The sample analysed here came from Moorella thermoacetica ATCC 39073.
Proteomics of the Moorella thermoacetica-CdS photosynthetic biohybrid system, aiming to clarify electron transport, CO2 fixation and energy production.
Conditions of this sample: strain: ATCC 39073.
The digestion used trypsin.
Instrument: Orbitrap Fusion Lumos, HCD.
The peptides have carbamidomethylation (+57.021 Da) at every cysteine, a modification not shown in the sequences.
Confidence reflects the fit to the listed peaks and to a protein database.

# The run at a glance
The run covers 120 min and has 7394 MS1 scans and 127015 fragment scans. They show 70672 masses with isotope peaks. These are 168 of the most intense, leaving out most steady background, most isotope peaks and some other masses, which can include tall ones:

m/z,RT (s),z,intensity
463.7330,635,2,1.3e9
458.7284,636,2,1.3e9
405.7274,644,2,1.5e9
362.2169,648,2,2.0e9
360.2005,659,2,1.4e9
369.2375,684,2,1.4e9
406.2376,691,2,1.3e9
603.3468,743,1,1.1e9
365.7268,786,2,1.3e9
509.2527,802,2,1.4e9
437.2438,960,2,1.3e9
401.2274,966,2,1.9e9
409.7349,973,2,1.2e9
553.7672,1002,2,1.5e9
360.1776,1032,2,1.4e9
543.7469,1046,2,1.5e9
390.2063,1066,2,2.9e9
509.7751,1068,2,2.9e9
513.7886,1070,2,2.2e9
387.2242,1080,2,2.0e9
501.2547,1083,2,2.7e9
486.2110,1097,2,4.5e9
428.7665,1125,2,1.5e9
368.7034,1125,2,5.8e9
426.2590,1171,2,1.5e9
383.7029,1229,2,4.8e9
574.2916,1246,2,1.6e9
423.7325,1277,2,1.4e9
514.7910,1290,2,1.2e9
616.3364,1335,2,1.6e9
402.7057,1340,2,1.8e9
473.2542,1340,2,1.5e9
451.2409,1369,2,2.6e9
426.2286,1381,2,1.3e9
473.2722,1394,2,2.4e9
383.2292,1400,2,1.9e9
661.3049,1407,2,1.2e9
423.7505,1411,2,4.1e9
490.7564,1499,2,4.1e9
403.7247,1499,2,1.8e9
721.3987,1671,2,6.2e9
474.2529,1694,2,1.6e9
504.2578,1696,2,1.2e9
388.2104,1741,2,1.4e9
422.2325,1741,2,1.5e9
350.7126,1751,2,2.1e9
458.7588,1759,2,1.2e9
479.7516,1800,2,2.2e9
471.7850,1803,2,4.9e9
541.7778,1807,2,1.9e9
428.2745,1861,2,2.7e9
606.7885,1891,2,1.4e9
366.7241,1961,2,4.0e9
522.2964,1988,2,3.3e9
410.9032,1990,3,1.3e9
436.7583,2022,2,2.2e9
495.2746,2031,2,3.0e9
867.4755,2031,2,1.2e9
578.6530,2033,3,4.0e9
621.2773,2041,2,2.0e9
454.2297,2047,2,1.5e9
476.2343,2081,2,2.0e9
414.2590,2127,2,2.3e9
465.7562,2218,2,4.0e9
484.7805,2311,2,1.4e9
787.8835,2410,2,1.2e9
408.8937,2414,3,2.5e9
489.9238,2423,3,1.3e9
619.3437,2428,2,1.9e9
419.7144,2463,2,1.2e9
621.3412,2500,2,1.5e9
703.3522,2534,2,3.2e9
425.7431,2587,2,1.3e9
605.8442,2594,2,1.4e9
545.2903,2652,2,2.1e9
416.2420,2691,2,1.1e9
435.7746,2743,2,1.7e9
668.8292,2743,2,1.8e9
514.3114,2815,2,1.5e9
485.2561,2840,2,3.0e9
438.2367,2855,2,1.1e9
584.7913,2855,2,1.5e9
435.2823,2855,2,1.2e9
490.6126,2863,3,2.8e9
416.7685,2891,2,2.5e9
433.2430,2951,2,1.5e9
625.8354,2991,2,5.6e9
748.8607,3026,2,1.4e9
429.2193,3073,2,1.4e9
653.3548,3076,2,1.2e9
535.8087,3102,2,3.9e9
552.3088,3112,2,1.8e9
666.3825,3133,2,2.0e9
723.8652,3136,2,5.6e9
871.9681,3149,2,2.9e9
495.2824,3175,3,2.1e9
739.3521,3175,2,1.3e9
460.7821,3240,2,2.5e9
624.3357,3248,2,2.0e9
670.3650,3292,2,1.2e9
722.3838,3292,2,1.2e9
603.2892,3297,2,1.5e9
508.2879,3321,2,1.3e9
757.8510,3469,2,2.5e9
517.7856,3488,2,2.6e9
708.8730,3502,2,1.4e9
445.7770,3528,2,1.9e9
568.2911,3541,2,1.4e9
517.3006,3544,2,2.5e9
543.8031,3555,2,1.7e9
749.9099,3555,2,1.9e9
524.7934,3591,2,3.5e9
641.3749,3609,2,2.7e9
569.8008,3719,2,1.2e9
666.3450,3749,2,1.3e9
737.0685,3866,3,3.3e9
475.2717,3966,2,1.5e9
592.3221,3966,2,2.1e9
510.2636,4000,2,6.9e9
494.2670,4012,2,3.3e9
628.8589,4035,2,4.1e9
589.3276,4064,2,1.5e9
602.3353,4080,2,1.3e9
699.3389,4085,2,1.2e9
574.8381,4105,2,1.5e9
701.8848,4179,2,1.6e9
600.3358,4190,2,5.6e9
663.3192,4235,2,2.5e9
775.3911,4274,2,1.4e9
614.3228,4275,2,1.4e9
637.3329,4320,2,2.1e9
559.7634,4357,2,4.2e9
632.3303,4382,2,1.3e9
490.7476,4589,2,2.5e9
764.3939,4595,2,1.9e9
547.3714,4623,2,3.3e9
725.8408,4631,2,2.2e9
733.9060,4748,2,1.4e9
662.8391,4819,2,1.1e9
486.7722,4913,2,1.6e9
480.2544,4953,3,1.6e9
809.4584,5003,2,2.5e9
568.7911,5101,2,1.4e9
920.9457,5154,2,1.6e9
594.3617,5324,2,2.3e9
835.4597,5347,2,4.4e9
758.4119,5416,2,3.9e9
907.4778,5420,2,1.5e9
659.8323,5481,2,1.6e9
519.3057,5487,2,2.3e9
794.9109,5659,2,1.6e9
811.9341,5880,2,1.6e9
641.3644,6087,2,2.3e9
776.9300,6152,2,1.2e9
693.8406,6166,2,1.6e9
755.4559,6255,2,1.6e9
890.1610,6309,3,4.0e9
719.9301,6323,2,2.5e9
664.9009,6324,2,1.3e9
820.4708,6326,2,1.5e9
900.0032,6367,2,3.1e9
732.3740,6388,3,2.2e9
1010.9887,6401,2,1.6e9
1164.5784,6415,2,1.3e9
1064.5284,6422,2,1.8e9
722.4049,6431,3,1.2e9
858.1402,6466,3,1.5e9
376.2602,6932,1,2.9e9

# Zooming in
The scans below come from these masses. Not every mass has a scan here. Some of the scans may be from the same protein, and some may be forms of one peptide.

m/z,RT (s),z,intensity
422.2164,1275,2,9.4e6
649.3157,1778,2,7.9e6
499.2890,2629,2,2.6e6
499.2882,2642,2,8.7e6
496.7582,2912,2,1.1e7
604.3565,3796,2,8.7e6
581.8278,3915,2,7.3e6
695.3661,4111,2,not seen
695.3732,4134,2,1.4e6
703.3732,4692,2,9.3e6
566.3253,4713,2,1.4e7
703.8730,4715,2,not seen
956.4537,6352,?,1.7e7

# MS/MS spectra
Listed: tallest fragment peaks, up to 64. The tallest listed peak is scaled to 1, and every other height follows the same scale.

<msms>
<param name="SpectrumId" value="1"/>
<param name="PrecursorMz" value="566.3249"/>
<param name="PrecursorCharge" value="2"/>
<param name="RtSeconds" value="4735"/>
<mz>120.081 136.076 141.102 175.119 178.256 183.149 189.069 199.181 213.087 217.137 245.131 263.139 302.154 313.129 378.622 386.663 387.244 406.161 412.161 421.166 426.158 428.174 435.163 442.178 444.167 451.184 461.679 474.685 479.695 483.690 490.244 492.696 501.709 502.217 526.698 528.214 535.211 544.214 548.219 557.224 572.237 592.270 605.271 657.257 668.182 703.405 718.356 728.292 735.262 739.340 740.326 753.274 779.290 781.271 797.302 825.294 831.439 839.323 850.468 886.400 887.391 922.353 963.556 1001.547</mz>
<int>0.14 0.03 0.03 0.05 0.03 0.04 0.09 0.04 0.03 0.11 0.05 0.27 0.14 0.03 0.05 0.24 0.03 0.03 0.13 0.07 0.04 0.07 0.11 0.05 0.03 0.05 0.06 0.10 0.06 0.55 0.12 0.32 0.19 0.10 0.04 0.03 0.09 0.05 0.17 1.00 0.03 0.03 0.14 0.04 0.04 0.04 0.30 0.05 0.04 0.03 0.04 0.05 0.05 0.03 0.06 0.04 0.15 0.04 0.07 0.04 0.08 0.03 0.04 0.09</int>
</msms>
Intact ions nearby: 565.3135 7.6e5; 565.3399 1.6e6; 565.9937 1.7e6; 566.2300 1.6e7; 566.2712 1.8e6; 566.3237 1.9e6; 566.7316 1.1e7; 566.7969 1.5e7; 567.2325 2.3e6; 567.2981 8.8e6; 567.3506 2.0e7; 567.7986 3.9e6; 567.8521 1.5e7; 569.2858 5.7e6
Sequence: APLFSGLIEGK
Est. probability: 0.90
Alternative assignments: -
Source protein: tRNA uridine 5-carboxymethylaminomethyl modification enzyme MnmG (mnmG, Q2RFI9)
Interpreted peaks: 703.405 y7, 850.468 y8, 963.556 y9, 141.102 a2, 120.081 imm F
Probably co-isolated: MGLILDMSPR (2+), giving 175.119 y1, 189.069 b2, 302.154 b3, 490.244 y4, 605.271 y5, 718.356 y6, 831.439 y7, 1001.547 y9

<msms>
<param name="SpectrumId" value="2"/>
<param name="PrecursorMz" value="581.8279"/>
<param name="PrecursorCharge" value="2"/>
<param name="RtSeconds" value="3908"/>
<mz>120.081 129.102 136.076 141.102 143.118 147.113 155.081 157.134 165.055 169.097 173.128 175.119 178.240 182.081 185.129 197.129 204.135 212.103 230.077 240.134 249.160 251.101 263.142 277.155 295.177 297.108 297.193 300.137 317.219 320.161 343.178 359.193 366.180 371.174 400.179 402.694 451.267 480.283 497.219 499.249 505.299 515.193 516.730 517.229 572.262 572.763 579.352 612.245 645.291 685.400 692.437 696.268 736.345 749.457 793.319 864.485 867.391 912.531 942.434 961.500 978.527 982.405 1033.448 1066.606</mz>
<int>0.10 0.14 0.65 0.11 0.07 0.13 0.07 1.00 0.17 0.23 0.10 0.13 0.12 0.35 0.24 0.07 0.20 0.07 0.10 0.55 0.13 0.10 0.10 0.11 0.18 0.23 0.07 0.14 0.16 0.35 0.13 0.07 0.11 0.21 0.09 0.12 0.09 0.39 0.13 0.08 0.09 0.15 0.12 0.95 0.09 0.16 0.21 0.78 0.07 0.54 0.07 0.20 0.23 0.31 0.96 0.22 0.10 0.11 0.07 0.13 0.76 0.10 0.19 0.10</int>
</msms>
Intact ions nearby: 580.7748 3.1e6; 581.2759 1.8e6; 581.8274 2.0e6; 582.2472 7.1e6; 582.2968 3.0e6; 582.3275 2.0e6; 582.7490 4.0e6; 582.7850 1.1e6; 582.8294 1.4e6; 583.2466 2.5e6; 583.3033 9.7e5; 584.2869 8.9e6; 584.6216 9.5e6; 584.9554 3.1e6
Sequence: AINDGLVYLGK
Est. probability: 0.99
Alternative assignments: -
Source protein: tRNA uridine 5-carboxymethylaminomethyl modification enzyme MnmG (mnmG, Q2RFI9)
Interpreted peaks: 147.113 y1, 204.135 y2, 317.219 y3, 480.283 y4, 579.352 y5, 692.437 y6, 749.457 y7, 864.485 y8, 978.527 y9, 185.129 b2, 129.102 y1-H2O, 961.500 y9-NH3, 157.134 a2, 136.076 imm Y
Probably co-isolated: APAMPPGGGMDY (2+), giving 169.097 b2, 182.081 y1, 240.134 b3, 297.108 y2, 371.174 b4, 696.268 y7, 736.345 b9, 793.319 y8, 867.391 b10

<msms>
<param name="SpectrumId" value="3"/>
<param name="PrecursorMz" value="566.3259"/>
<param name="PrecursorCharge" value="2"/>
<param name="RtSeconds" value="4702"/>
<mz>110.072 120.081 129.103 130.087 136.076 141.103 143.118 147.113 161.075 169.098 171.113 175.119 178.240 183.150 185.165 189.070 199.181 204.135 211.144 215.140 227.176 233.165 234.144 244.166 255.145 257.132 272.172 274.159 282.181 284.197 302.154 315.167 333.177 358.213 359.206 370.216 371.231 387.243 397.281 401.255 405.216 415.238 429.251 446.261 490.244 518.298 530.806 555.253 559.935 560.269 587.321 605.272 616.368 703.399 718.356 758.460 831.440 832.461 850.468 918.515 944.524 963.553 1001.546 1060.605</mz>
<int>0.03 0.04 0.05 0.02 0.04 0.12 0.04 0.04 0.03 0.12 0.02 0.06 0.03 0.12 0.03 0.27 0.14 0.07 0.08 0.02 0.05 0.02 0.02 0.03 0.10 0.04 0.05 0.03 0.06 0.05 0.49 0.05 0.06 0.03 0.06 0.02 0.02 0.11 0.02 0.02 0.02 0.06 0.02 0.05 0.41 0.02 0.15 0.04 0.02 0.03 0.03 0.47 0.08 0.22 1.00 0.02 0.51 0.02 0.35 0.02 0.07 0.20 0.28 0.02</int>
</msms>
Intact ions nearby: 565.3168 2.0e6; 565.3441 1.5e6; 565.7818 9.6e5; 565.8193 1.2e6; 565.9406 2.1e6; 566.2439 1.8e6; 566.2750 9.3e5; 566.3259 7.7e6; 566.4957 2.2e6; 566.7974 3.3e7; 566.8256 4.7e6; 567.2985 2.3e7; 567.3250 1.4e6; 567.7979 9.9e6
The same precursor as scan 1. Recurring here: scan 1's y7, y8 and y9.
Sequence: APLFSGLIEGK
Est. probability: 0.99
Alternative assignments: -
Source protein: tRNA uridine 5-carboxymethylaminomethyl modification enzyme MnmG (mnmG, Q2RFI9)
Interpreted peaks: 147.113 y1, 204.135 y2, 333.177 y3, 446.261 y4, 616.368 y6, 703.399 y7, 850.468 y8, 963.553 y9, 1060.605 y10, 530.806 y10^2, 169.098 b2, 282.181 b3, 429.251 b4, 129.103 y1-H2O, 130.087 y1-NH3, 315.167 y3-H2O, 832.461 y8-H2O, 141.103 a2, 401.255 a4, 284.197 GLI internal, 358.213 PLF internal, 371.231 SGLI internal, 405.216 LFSG internal, 120.081 imm F
Probably co-isolated: MGLILDMSPR (2+), giving 175.119 y1, 189.070 b2, 272.172 y2, 302.154 b3, 359.206 y3, 415.238 b4, 490.244 y4, 605.272 y5, 718.356 y6, 831.440 y7, 944.524 y8, 1001.546 y9

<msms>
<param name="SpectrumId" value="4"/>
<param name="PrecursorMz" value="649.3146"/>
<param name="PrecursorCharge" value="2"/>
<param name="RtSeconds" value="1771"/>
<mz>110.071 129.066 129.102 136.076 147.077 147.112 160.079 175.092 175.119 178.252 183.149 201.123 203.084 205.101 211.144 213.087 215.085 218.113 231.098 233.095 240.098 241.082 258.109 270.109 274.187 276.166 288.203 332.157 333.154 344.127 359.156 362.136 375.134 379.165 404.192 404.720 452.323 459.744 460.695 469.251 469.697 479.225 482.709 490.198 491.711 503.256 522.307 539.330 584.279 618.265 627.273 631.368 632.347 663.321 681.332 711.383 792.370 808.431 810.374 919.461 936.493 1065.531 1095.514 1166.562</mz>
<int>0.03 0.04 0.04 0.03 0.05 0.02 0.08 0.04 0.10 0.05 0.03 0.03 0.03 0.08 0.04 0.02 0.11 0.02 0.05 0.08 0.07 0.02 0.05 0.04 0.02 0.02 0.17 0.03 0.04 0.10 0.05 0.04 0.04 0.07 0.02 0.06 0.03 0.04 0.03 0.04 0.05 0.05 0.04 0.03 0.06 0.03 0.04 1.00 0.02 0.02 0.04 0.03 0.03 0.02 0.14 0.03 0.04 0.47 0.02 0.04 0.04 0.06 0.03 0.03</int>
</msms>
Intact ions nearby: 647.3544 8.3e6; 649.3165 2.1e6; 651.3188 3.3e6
Sequence: MTEQPGDPGPLR
Est. probability: 0.99
Alternative assignments: -
Source protein: tRNA uridine 5-carboxymethylaminomethyl modification enzyme MnmG (mnmG, Q2RFI9)
Interpreted peaks: 175.119 y1, 288.203 y2, 539.330 y5, 711.383 y7, 808.431 y8, 404.720 y8^2, 936.493 y9, 1065.531 y10, 233.095 b2, 362.136 b3, 490.198 b4, 522.307 y5-NH3, 919.461 y9-NH3, 459.744 y9-H2O^2, 215.085 b2-H2O, 344.127 b3-H2O, 205.101 a2, 183.149 PL-CO internal, 211.144 PL internal, 213.087 DP internal, 231.098 TE internal, 240.098 EQ-H2O internal, 258.109 EQ internal, 270.109 PGD internal, 359.156 TEQ internal

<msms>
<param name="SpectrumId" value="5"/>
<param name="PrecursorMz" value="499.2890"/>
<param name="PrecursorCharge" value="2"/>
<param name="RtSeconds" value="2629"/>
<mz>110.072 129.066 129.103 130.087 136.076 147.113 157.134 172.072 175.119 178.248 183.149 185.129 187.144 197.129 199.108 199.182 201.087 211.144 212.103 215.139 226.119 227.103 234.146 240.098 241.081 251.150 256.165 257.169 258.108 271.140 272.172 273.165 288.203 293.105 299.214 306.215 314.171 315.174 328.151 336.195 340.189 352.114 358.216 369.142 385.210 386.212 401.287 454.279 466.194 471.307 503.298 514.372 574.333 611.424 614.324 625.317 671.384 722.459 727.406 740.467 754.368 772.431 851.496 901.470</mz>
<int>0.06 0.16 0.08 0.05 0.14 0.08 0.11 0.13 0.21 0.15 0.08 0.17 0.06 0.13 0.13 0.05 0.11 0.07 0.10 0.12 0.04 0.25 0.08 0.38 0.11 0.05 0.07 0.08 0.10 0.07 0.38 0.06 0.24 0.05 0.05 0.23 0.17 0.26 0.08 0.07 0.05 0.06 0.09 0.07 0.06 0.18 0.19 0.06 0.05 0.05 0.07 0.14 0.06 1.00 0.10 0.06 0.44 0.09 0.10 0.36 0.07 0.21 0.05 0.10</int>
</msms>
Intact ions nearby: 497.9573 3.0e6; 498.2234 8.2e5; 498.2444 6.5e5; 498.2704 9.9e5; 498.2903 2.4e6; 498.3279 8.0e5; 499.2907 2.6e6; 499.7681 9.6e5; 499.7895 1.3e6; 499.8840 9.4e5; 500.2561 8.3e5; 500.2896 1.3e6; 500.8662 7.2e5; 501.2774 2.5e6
Sequence: EQEPLILR
Est. probability: 0.99
Alternative assignments: -
Source protein: tRNA uridine 5-carboxymethylaminomethyl modification enzyme MnmG (mnmG, Q2RFI9)
Interpreted peaks: 175.119 y1, 288.203 y2, 401.287 y3, 514.372 y4, 611.424 y5, 306.215 y5^2, 740.467 y6, 258.108 b2, 722.459 y6-H2O, 851.496 y7-NH3, 240.098 b2-H2O, 241.081 b2-NH3, 369.142 b3-H2O, 466.194 b4-H2O, 340.189 EPL internal

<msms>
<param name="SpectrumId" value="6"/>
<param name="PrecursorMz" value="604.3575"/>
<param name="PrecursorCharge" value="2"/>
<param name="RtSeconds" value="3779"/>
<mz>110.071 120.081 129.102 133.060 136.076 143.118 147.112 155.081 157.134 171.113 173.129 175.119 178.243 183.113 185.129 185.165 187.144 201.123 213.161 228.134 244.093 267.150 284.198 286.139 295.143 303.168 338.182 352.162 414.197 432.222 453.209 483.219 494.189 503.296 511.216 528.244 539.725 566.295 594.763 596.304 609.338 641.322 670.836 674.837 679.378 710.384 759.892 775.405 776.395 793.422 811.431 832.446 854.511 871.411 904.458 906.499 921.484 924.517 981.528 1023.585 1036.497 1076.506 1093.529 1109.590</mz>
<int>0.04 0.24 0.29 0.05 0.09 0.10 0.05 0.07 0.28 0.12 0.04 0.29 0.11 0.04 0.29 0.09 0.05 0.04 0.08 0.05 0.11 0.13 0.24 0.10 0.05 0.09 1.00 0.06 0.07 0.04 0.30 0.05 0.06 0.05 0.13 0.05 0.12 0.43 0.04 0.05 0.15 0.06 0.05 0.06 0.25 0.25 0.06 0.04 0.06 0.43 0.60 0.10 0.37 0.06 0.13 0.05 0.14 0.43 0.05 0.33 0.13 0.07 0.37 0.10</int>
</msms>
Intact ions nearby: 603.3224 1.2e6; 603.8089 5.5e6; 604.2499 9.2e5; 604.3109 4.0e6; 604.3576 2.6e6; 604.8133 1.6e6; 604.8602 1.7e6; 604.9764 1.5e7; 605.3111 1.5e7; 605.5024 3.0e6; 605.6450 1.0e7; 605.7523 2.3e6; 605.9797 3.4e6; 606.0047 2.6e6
Sequence: AIVLTTGTYLR
Est. probability: 0.99
Alternative assignments: -
Source protein: tRNA uridine 5-carboxymethylaminomethyl modification enzyme MnmG (mnmG, Q2RFI9)
Interpreted peaks: 175.119 y1, 609.338 y5, 710.384 y6, 811.431 y7, 924.517 y8, 1023.585 y9, 185.129 b2, 284.198 b3, 793.422 y7-H2O, 906.499 y8-H2O, 503.296 y9-H2O^2, 157.134 a2, 136.076 imm Y
Probably co-isolated: LGDQNLLDYR (2+), giving 171.113 b2, 286.139 b3, 338.182 y2, 414.197 b4, 453.209 y3, 528.244 b5, 566.295 y4, 641.322 b6, 679.378 y5, 921.484 y7, 1093.529 y9

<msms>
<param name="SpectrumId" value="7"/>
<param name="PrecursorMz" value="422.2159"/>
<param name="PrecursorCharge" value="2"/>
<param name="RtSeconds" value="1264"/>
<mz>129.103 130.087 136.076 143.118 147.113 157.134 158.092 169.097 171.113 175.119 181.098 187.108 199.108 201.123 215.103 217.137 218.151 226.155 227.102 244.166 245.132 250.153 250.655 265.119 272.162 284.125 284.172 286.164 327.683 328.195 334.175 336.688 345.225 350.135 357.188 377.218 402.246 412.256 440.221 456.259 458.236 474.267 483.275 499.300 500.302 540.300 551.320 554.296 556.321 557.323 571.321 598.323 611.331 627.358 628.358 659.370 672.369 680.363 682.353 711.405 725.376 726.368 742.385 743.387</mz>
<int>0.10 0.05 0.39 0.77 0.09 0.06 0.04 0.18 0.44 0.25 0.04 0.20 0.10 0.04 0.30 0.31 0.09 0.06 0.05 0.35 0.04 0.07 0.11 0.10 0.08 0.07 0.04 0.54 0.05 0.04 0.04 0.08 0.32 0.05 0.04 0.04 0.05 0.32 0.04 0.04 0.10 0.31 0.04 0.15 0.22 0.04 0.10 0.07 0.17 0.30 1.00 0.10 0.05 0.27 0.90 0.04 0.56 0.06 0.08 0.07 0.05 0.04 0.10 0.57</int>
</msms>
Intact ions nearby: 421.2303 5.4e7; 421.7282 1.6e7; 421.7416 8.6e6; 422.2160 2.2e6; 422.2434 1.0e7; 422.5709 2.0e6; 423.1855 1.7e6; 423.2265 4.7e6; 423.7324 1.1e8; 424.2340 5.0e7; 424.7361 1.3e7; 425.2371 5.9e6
Sequence: YEGYIAK
Est. probability: 0.90
Alternative assignments: -
Source protein: tRNA uridine 5-carboxymethylaminomethyl modification enzyme MnmG (mnmG, Q2RFI9)
Interpreted peaks: 147.113 y1, 218.151 y2, 551.320 y5, 680.363 y6, 350.135 b3, 129.103 y1-H2O, 130.087 y1-NH3, 201.123 y2-NH3, 265.119 a2, 136.076 imm Y
Probably co-isolated: VDAGPLNR (2+), giving 175.119 y1, 215.103 b2, 402.246 y3, 499.300 y4, 556.321 y5, 627.358 y6, 742.385 y7

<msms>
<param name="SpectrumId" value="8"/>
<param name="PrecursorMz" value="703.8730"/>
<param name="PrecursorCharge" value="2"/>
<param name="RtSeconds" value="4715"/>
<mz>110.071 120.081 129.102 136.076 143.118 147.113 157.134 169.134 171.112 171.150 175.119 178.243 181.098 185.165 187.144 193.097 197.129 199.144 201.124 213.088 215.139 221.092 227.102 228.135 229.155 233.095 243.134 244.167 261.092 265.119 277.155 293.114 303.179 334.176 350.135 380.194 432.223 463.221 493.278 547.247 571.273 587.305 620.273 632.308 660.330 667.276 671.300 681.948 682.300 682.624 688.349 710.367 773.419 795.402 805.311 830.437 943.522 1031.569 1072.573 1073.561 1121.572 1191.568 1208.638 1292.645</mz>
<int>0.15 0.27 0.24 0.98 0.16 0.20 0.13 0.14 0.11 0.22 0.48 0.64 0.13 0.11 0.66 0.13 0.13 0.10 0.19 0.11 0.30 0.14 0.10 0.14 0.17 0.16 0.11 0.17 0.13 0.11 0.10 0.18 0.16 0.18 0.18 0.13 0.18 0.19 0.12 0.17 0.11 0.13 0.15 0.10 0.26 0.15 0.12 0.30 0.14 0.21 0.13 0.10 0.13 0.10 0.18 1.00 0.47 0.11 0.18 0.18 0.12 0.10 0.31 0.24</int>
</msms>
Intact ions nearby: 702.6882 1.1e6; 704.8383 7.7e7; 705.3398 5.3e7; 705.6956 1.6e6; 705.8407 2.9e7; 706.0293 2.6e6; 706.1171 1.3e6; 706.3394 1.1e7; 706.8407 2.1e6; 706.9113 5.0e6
Sequence: IGYEIGLLDEQR selected as M+1
Est. probability: 0.99
Alternative assignments: -
Source protein: tRNA uridine 5-carboxymethylaminomethyl modification enzyme MnmG (mnmG, Q2RFI9)
Interpreted peaks: 175.119 y1, 303.179 y2, 432.223 y3, 547.247 y4, 660.330 y5, 773.419 y6, 830.437 y7, 943.522 y8, 1072.573 y9, 1292.645 y11, 171.112 b2, 334.176 b3, 463.221 b4, 143.118 a2, 350.135 GYE internal, 136.076 imm Y

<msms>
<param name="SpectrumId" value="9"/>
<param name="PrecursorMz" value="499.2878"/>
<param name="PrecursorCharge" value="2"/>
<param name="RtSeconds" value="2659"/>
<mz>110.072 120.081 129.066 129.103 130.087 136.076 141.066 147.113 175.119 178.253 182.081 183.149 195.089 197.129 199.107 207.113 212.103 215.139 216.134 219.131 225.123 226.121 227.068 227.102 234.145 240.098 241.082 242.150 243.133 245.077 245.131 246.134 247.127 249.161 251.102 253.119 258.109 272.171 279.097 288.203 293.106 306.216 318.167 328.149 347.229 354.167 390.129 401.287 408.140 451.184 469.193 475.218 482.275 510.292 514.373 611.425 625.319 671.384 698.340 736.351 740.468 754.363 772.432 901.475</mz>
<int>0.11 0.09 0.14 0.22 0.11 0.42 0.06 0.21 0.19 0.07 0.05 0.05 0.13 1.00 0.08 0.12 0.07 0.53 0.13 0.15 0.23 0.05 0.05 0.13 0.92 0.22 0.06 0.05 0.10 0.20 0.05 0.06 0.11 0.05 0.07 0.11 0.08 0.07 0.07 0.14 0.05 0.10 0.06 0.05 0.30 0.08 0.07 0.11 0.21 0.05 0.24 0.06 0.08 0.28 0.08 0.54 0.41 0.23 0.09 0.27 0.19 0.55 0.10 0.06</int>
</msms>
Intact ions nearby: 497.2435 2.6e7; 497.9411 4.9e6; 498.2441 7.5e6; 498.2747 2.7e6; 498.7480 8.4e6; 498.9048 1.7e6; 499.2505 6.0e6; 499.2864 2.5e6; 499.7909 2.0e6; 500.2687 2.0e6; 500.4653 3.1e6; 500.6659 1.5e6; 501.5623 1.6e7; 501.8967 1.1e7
Same precursor as scan 5 and at about the same time. Shared peaks include that scan's b2, y1, y2, y3, y4, y5, y5^2 and y6.
Sequence: EQEPLILR
Est. probability: 0.99
Alternative assignments: -
Source protein: tRNA uridine 5-carboxymethylaminomethyl modification enzyme MnmG (mnmG, Q2RFI9)
Interpreted peaks: 175.119 y1, 288.203 y2, 401.287 y3, 514.373 y4, 611.425 y5, 306.216 y5^2, 740.468 y6, 258.109 b2, 240.098 b2-H2O, 241.082 b2-NH3
Probably co-isolated: ELEDYISK (2+), giving 147.113 y1, 234.145 y2, 243.133 b2, 347.229 y3, 510.292 y4, 625.319 y5, 754.363 y6

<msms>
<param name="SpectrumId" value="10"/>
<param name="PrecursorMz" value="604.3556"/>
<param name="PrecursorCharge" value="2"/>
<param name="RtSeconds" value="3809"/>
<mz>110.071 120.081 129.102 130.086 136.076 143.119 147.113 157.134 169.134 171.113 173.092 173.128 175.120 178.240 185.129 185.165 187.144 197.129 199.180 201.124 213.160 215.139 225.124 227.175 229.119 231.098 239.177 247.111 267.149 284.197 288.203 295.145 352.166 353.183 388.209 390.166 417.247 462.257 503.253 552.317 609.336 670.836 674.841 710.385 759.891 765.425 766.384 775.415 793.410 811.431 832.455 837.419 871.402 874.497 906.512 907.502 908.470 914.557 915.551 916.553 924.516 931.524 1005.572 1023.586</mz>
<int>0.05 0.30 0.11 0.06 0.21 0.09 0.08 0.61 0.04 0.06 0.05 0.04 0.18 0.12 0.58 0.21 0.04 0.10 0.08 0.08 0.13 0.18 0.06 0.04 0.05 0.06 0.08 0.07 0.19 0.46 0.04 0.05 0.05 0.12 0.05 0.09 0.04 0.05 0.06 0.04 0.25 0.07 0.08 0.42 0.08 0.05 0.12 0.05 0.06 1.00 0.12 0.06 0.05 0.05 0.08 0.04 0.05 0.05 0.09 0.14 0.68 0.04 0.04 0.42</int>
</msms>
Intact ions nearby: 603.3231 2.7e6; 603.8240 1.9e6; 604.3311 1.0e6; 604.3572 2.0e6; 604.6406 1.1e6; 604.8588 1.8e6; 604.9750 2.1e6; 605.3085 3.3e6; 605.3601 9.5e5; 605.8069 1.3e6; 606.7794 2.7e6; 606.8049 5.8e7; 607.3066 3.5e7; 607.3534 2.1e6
The same precursor as scan 6 and at about the same time. Recurring here: scan 6's b2, b3, y1, y5, y6, y7, y8 and y9.
Sequence: AIVLTTGTYLR
Est. probability: 0.99
Alternative assignments: -
Source protein: tRNA uridine 5-carboxymethylaminomethyl modification enzyme MnmG (mnmG, Q2RFI9)
Interpreted peaks: 175.120 y1, 288.203 y2, 552.317 y4, 609.336 y5, 710.385 y6, 811.431 y7, 924.516 y8, 1023.586 y9, 185.129 b2, 284.197 b3, 906.512 y8-H2O, 1005.572 y9-H2O, 157.134 a2, 185.165 IV-CO internal, 187.144 LT-CO internal, 197.129 LT-H2O internal, 213.160 IV internal, 215.139 LT internal, 136.076 imm Y

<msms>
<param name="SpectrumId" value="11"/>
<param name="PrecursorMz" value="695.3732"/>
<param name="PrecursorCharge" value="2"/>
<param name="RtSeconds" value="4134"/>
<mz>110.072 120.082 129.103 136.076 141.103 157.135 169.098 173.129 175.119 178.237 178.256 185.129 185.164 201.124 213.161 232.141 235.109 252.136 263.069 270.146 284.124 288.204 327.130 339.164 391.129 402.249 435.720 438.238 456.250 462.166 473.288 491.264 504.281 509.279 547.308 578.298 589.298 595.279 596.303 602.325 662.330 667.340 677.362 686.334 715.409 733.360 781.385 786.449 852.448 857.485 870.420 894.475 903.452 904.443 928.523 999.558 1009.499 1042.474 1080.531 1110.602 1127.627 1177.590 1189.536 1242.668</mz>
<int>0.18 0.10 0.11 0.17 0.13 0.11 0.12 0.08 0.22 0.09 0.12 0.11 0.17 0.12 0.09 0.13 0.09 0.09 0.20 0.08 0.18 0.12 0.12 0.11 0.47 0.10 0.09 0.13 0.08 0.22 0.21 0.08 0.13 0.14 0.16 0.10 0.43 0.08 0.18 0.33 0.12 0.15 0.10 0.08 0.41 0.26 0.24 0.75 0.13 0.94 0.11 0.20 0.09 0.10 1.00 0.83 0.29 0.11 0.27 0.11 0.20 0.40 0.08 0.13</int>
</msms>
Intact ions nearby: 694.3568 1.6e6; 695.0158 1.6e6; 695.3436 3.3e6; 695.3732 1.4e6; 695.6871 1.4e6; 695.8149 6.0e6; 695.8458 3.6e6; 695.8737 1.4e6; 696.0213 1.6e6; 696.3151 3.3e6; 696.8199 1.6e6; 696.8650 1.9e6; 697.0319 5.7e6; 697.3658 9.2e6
Sequence: VLPADLNYSEIR
Est. probability: 0.99
Alternative assignments: -
Source protein: tRNA uridine 5-carboxymethylaminomethyl modification enzyme MnmG (mnmG, Q2RFI9)
Interpreted peaks: 175.119 y1, 288.204 y2, 504.281 y4, 667.340 y5, 781.385 y6, 894.475 y7, 1009.499 y8, 1080.531 y9, 1177.590 y10, 589.298 y10^2, 213.161 b2, 185.164 a2, 284.124 PAD internal, 136.076 imm Y
Probably co-isolated: M(ox)DQAAAAIEAAVGR (2+), giving 232.141 y2, 263.069 b2, 391.129 b3, 402.249 y4, 462.166 b4, 473.288 y5, 602.325 y6, 715.409 y7, 786.449 y8, 857.485 y9, 928.523 y10, 999.558 y11, 1127.627 y12

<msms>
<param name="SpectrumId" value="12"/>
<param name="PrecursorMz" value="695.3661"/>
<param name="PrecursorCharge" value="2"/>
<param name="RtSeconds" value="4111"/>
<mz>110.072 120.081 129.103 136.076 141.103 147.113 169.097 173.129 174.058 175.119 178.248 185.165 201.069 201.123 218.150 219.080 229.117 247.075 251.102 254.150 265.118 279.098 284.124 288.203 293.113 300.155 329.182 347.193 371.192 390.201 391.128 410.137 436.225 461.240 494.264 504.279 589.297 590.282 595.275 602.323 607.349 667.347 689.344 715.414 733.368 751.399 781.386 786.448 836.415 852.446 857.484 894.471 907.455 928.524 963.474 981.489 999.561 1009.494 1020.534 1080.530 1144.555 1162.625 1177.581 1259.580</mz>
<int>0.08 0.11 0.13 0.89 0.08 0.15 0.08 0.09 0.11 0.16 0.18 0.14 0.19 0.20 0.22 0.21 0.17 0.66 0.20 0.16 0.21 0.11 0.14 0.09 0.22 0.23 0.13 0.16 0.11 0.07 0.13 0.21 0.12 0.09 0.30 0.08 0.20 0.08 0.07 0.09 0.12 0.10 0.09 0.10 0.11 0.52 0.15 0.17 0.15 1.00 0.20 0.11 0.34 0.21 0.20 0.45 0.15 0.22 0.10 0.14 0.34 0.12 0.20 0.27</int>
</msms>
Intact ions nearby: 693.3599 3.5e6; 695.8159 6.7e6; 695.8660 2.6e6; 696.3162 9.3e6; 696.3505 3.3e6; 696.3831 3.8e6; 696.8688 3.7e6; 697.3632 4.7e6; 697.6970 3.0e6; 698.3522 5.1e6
Same precursor as scan 11 and at about the same time. Recurring here: scan 11's y4, y5, y6, y7, y8, y9, y10 and y10^2.
Sequence: VLPADLNYSEIR
Est. probability: 0.90
Alternative assignments: -
Source protein: tRNA uridine 5-carboxymethylaminomethyl modification enzyme MnmG (mnmG, Q2RFI9)
Interpreted peaks: 175.119 y1, 288.203 y2, 504.279 y4, 667.347 y5, 781.386 y6, 894.471 y7, 1009.494 y8, 1080.530 y9, 1177.581 y10, 589.297 y10^2, 185.165 a2, 136.076 imm Y

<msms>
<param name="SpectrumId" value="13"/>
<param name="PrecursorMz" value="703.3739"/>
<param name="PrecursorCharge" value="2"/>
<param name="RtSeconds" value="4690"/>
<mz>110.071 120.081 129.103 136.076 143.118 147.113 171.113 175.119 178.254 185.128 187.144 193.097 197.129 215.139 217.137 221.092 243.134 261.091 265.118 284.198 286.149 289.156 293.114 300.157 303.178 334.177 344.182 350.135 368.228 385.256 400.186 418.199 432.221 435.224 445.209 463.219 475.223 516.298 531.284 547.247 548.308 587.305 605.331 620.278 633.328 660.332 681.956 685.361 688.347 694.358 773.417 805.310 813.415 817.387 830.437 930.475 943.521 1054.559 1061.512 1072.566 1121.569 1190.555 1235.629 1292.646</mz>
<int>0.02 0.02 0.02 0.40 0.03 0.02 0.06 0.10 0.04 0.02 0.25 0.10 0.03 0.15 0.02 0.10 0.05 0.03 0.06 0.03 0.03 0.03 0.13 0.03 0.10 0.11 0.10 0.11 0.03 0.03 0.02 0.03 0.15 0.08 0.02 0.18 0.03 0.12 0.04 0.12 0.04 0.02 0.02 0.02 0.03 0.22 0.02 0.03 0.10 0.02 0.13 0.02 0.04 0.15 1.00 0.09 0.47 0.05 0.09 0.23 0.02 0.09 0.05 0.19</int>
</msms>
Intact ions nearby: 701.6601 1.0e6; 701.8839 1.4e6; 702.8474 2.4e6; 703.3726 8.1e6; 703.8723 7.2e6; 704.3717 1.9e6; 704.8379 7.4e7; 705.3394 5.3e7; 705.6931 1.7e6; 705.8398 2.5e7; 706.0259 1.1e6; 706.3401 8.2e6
Sequence: IGYEIGLLDEQR
Est. probability: 0.99
Alternative assignments: -
Source protein: tRNA uridine 5-carboxymethylaminomethyl modification enzyme MnmG (mnmG, Q2RFI9)
Interpreted peaks: 175.119 y1, 303.178 y2, 432.221 y3, 547.247 y4, 660.332 y5, 773.417 y6, 830.437 y7, 943.521 y8, 1072.566 y9, 1235.629 y10, 1292.646 y11, 171.113 b2, 334.177 b3, 463.219 b4, 633.328 b6, 286.149 y2-NH3, 813.415 y7-NH3, 1054.559 y9-H2O, 445.209 b4-H2O, 143.118 a2, 435.224 a4, 605.331 a6, 193.097 GY-CO internal, 215.139 EI-CO internal, 221.092 GY internal, 243.134 EI internal, 265.118 YE-CO internal, 284.198 IGL internal, 293.114 YE internal, 300.157 EIG internal, 350.135 GYE internal, 136.076 imm Y

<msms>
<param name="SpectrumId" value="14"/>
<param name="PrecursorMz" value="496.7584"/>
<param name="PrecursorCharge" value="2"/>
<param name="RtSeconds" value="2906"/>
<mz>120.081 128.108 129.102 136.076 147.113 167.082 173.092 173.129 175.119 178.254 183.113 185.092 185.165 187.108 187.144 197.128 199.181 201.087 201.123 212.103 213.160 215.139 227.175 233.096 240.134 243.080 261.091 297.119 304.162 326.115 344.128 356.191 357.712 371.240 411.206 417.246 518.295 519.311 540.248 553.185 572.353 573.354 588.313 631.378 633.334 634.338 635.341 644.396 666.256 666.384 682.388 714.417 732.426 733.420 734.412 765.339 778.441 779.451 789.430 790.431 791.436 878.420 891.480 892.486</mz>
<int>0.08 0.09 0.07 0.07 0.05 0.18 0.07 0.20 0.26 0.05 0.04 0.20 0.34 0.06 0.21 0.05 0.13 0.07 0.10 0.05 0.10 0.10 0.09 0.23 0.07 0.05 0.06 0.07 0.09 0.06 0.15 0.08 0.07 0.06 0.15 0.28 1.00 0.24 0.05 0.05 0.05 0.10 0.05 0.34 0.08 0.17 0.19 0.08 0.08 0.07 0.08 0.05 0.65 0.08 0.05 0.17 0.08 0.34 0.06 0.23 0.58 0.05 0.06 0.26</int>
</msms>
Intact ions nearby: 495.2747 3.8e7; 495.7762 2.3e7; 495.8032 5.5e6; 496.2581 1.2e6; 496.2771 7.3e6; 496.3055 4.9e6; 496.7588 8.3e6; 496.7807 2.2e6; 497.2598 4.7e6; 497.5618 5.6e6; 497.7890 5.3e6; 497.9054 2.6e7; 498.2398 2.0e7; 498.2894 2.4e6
Sequence: EMTLTLER
Est. probability: 0.99
Alternative assignments: -
Source protein: tRNA uridine 5-carboxymethylaminomethyl modification enzyme MnmG (mnmG, Q2RFI9)
Interpreted peaks: 175.119 y1, 304.162 y2, 417.246 y3, 518.295 y4, 631.378 y5, 732.426 y6, 261.091 b2, 714.417 y6-H2O, 357.712 y6-H2O^2, 243.080 b2-H2O, 344.128 b3-H2O, 233.096 a2

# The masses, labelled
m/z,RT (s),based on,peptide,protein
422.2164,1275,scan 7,YEGYIAK,mnmG
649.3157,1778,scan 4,MTEQPGDPGPLR,mnmG
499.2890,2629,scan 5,EQEPLILR,mnmG
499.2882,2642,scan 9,EQEPLILR,mnmG
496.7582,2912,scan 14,EMTLTLER,mnmG
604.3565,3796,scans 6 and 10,AIVLTTGTYLR,mnmG
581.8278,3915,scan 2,AINDGLVYLGK,mnmG
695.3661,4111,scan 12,VLPADLNYSEIR,mnmG
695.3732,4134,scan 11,VLPADLNYSEIR,mnmG
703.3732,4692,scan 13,IGYEIGLLDEQR,mnmG
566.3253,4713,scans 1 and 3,APLFSGLIEGK,mnmG
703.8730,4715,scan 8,IGYEIGLLDEQR selected as M+1,mnmG
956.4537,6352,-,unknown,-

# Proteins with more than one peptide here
- Scans 1, 2, 3, 4, 5, 6, 7, 8, 9, 10, 11, 12, 13 and 14: 9 peptides of tRNA uridine 5-carboxymethylaminomethyl modification enzyme MnmG (mnmG, Q2RFI9). These scans cover residues 107-114, 150-160, 215-226, 261-271, 396-403, 450-461, 471-481, 546-552 and 567-578 of its 630 residues.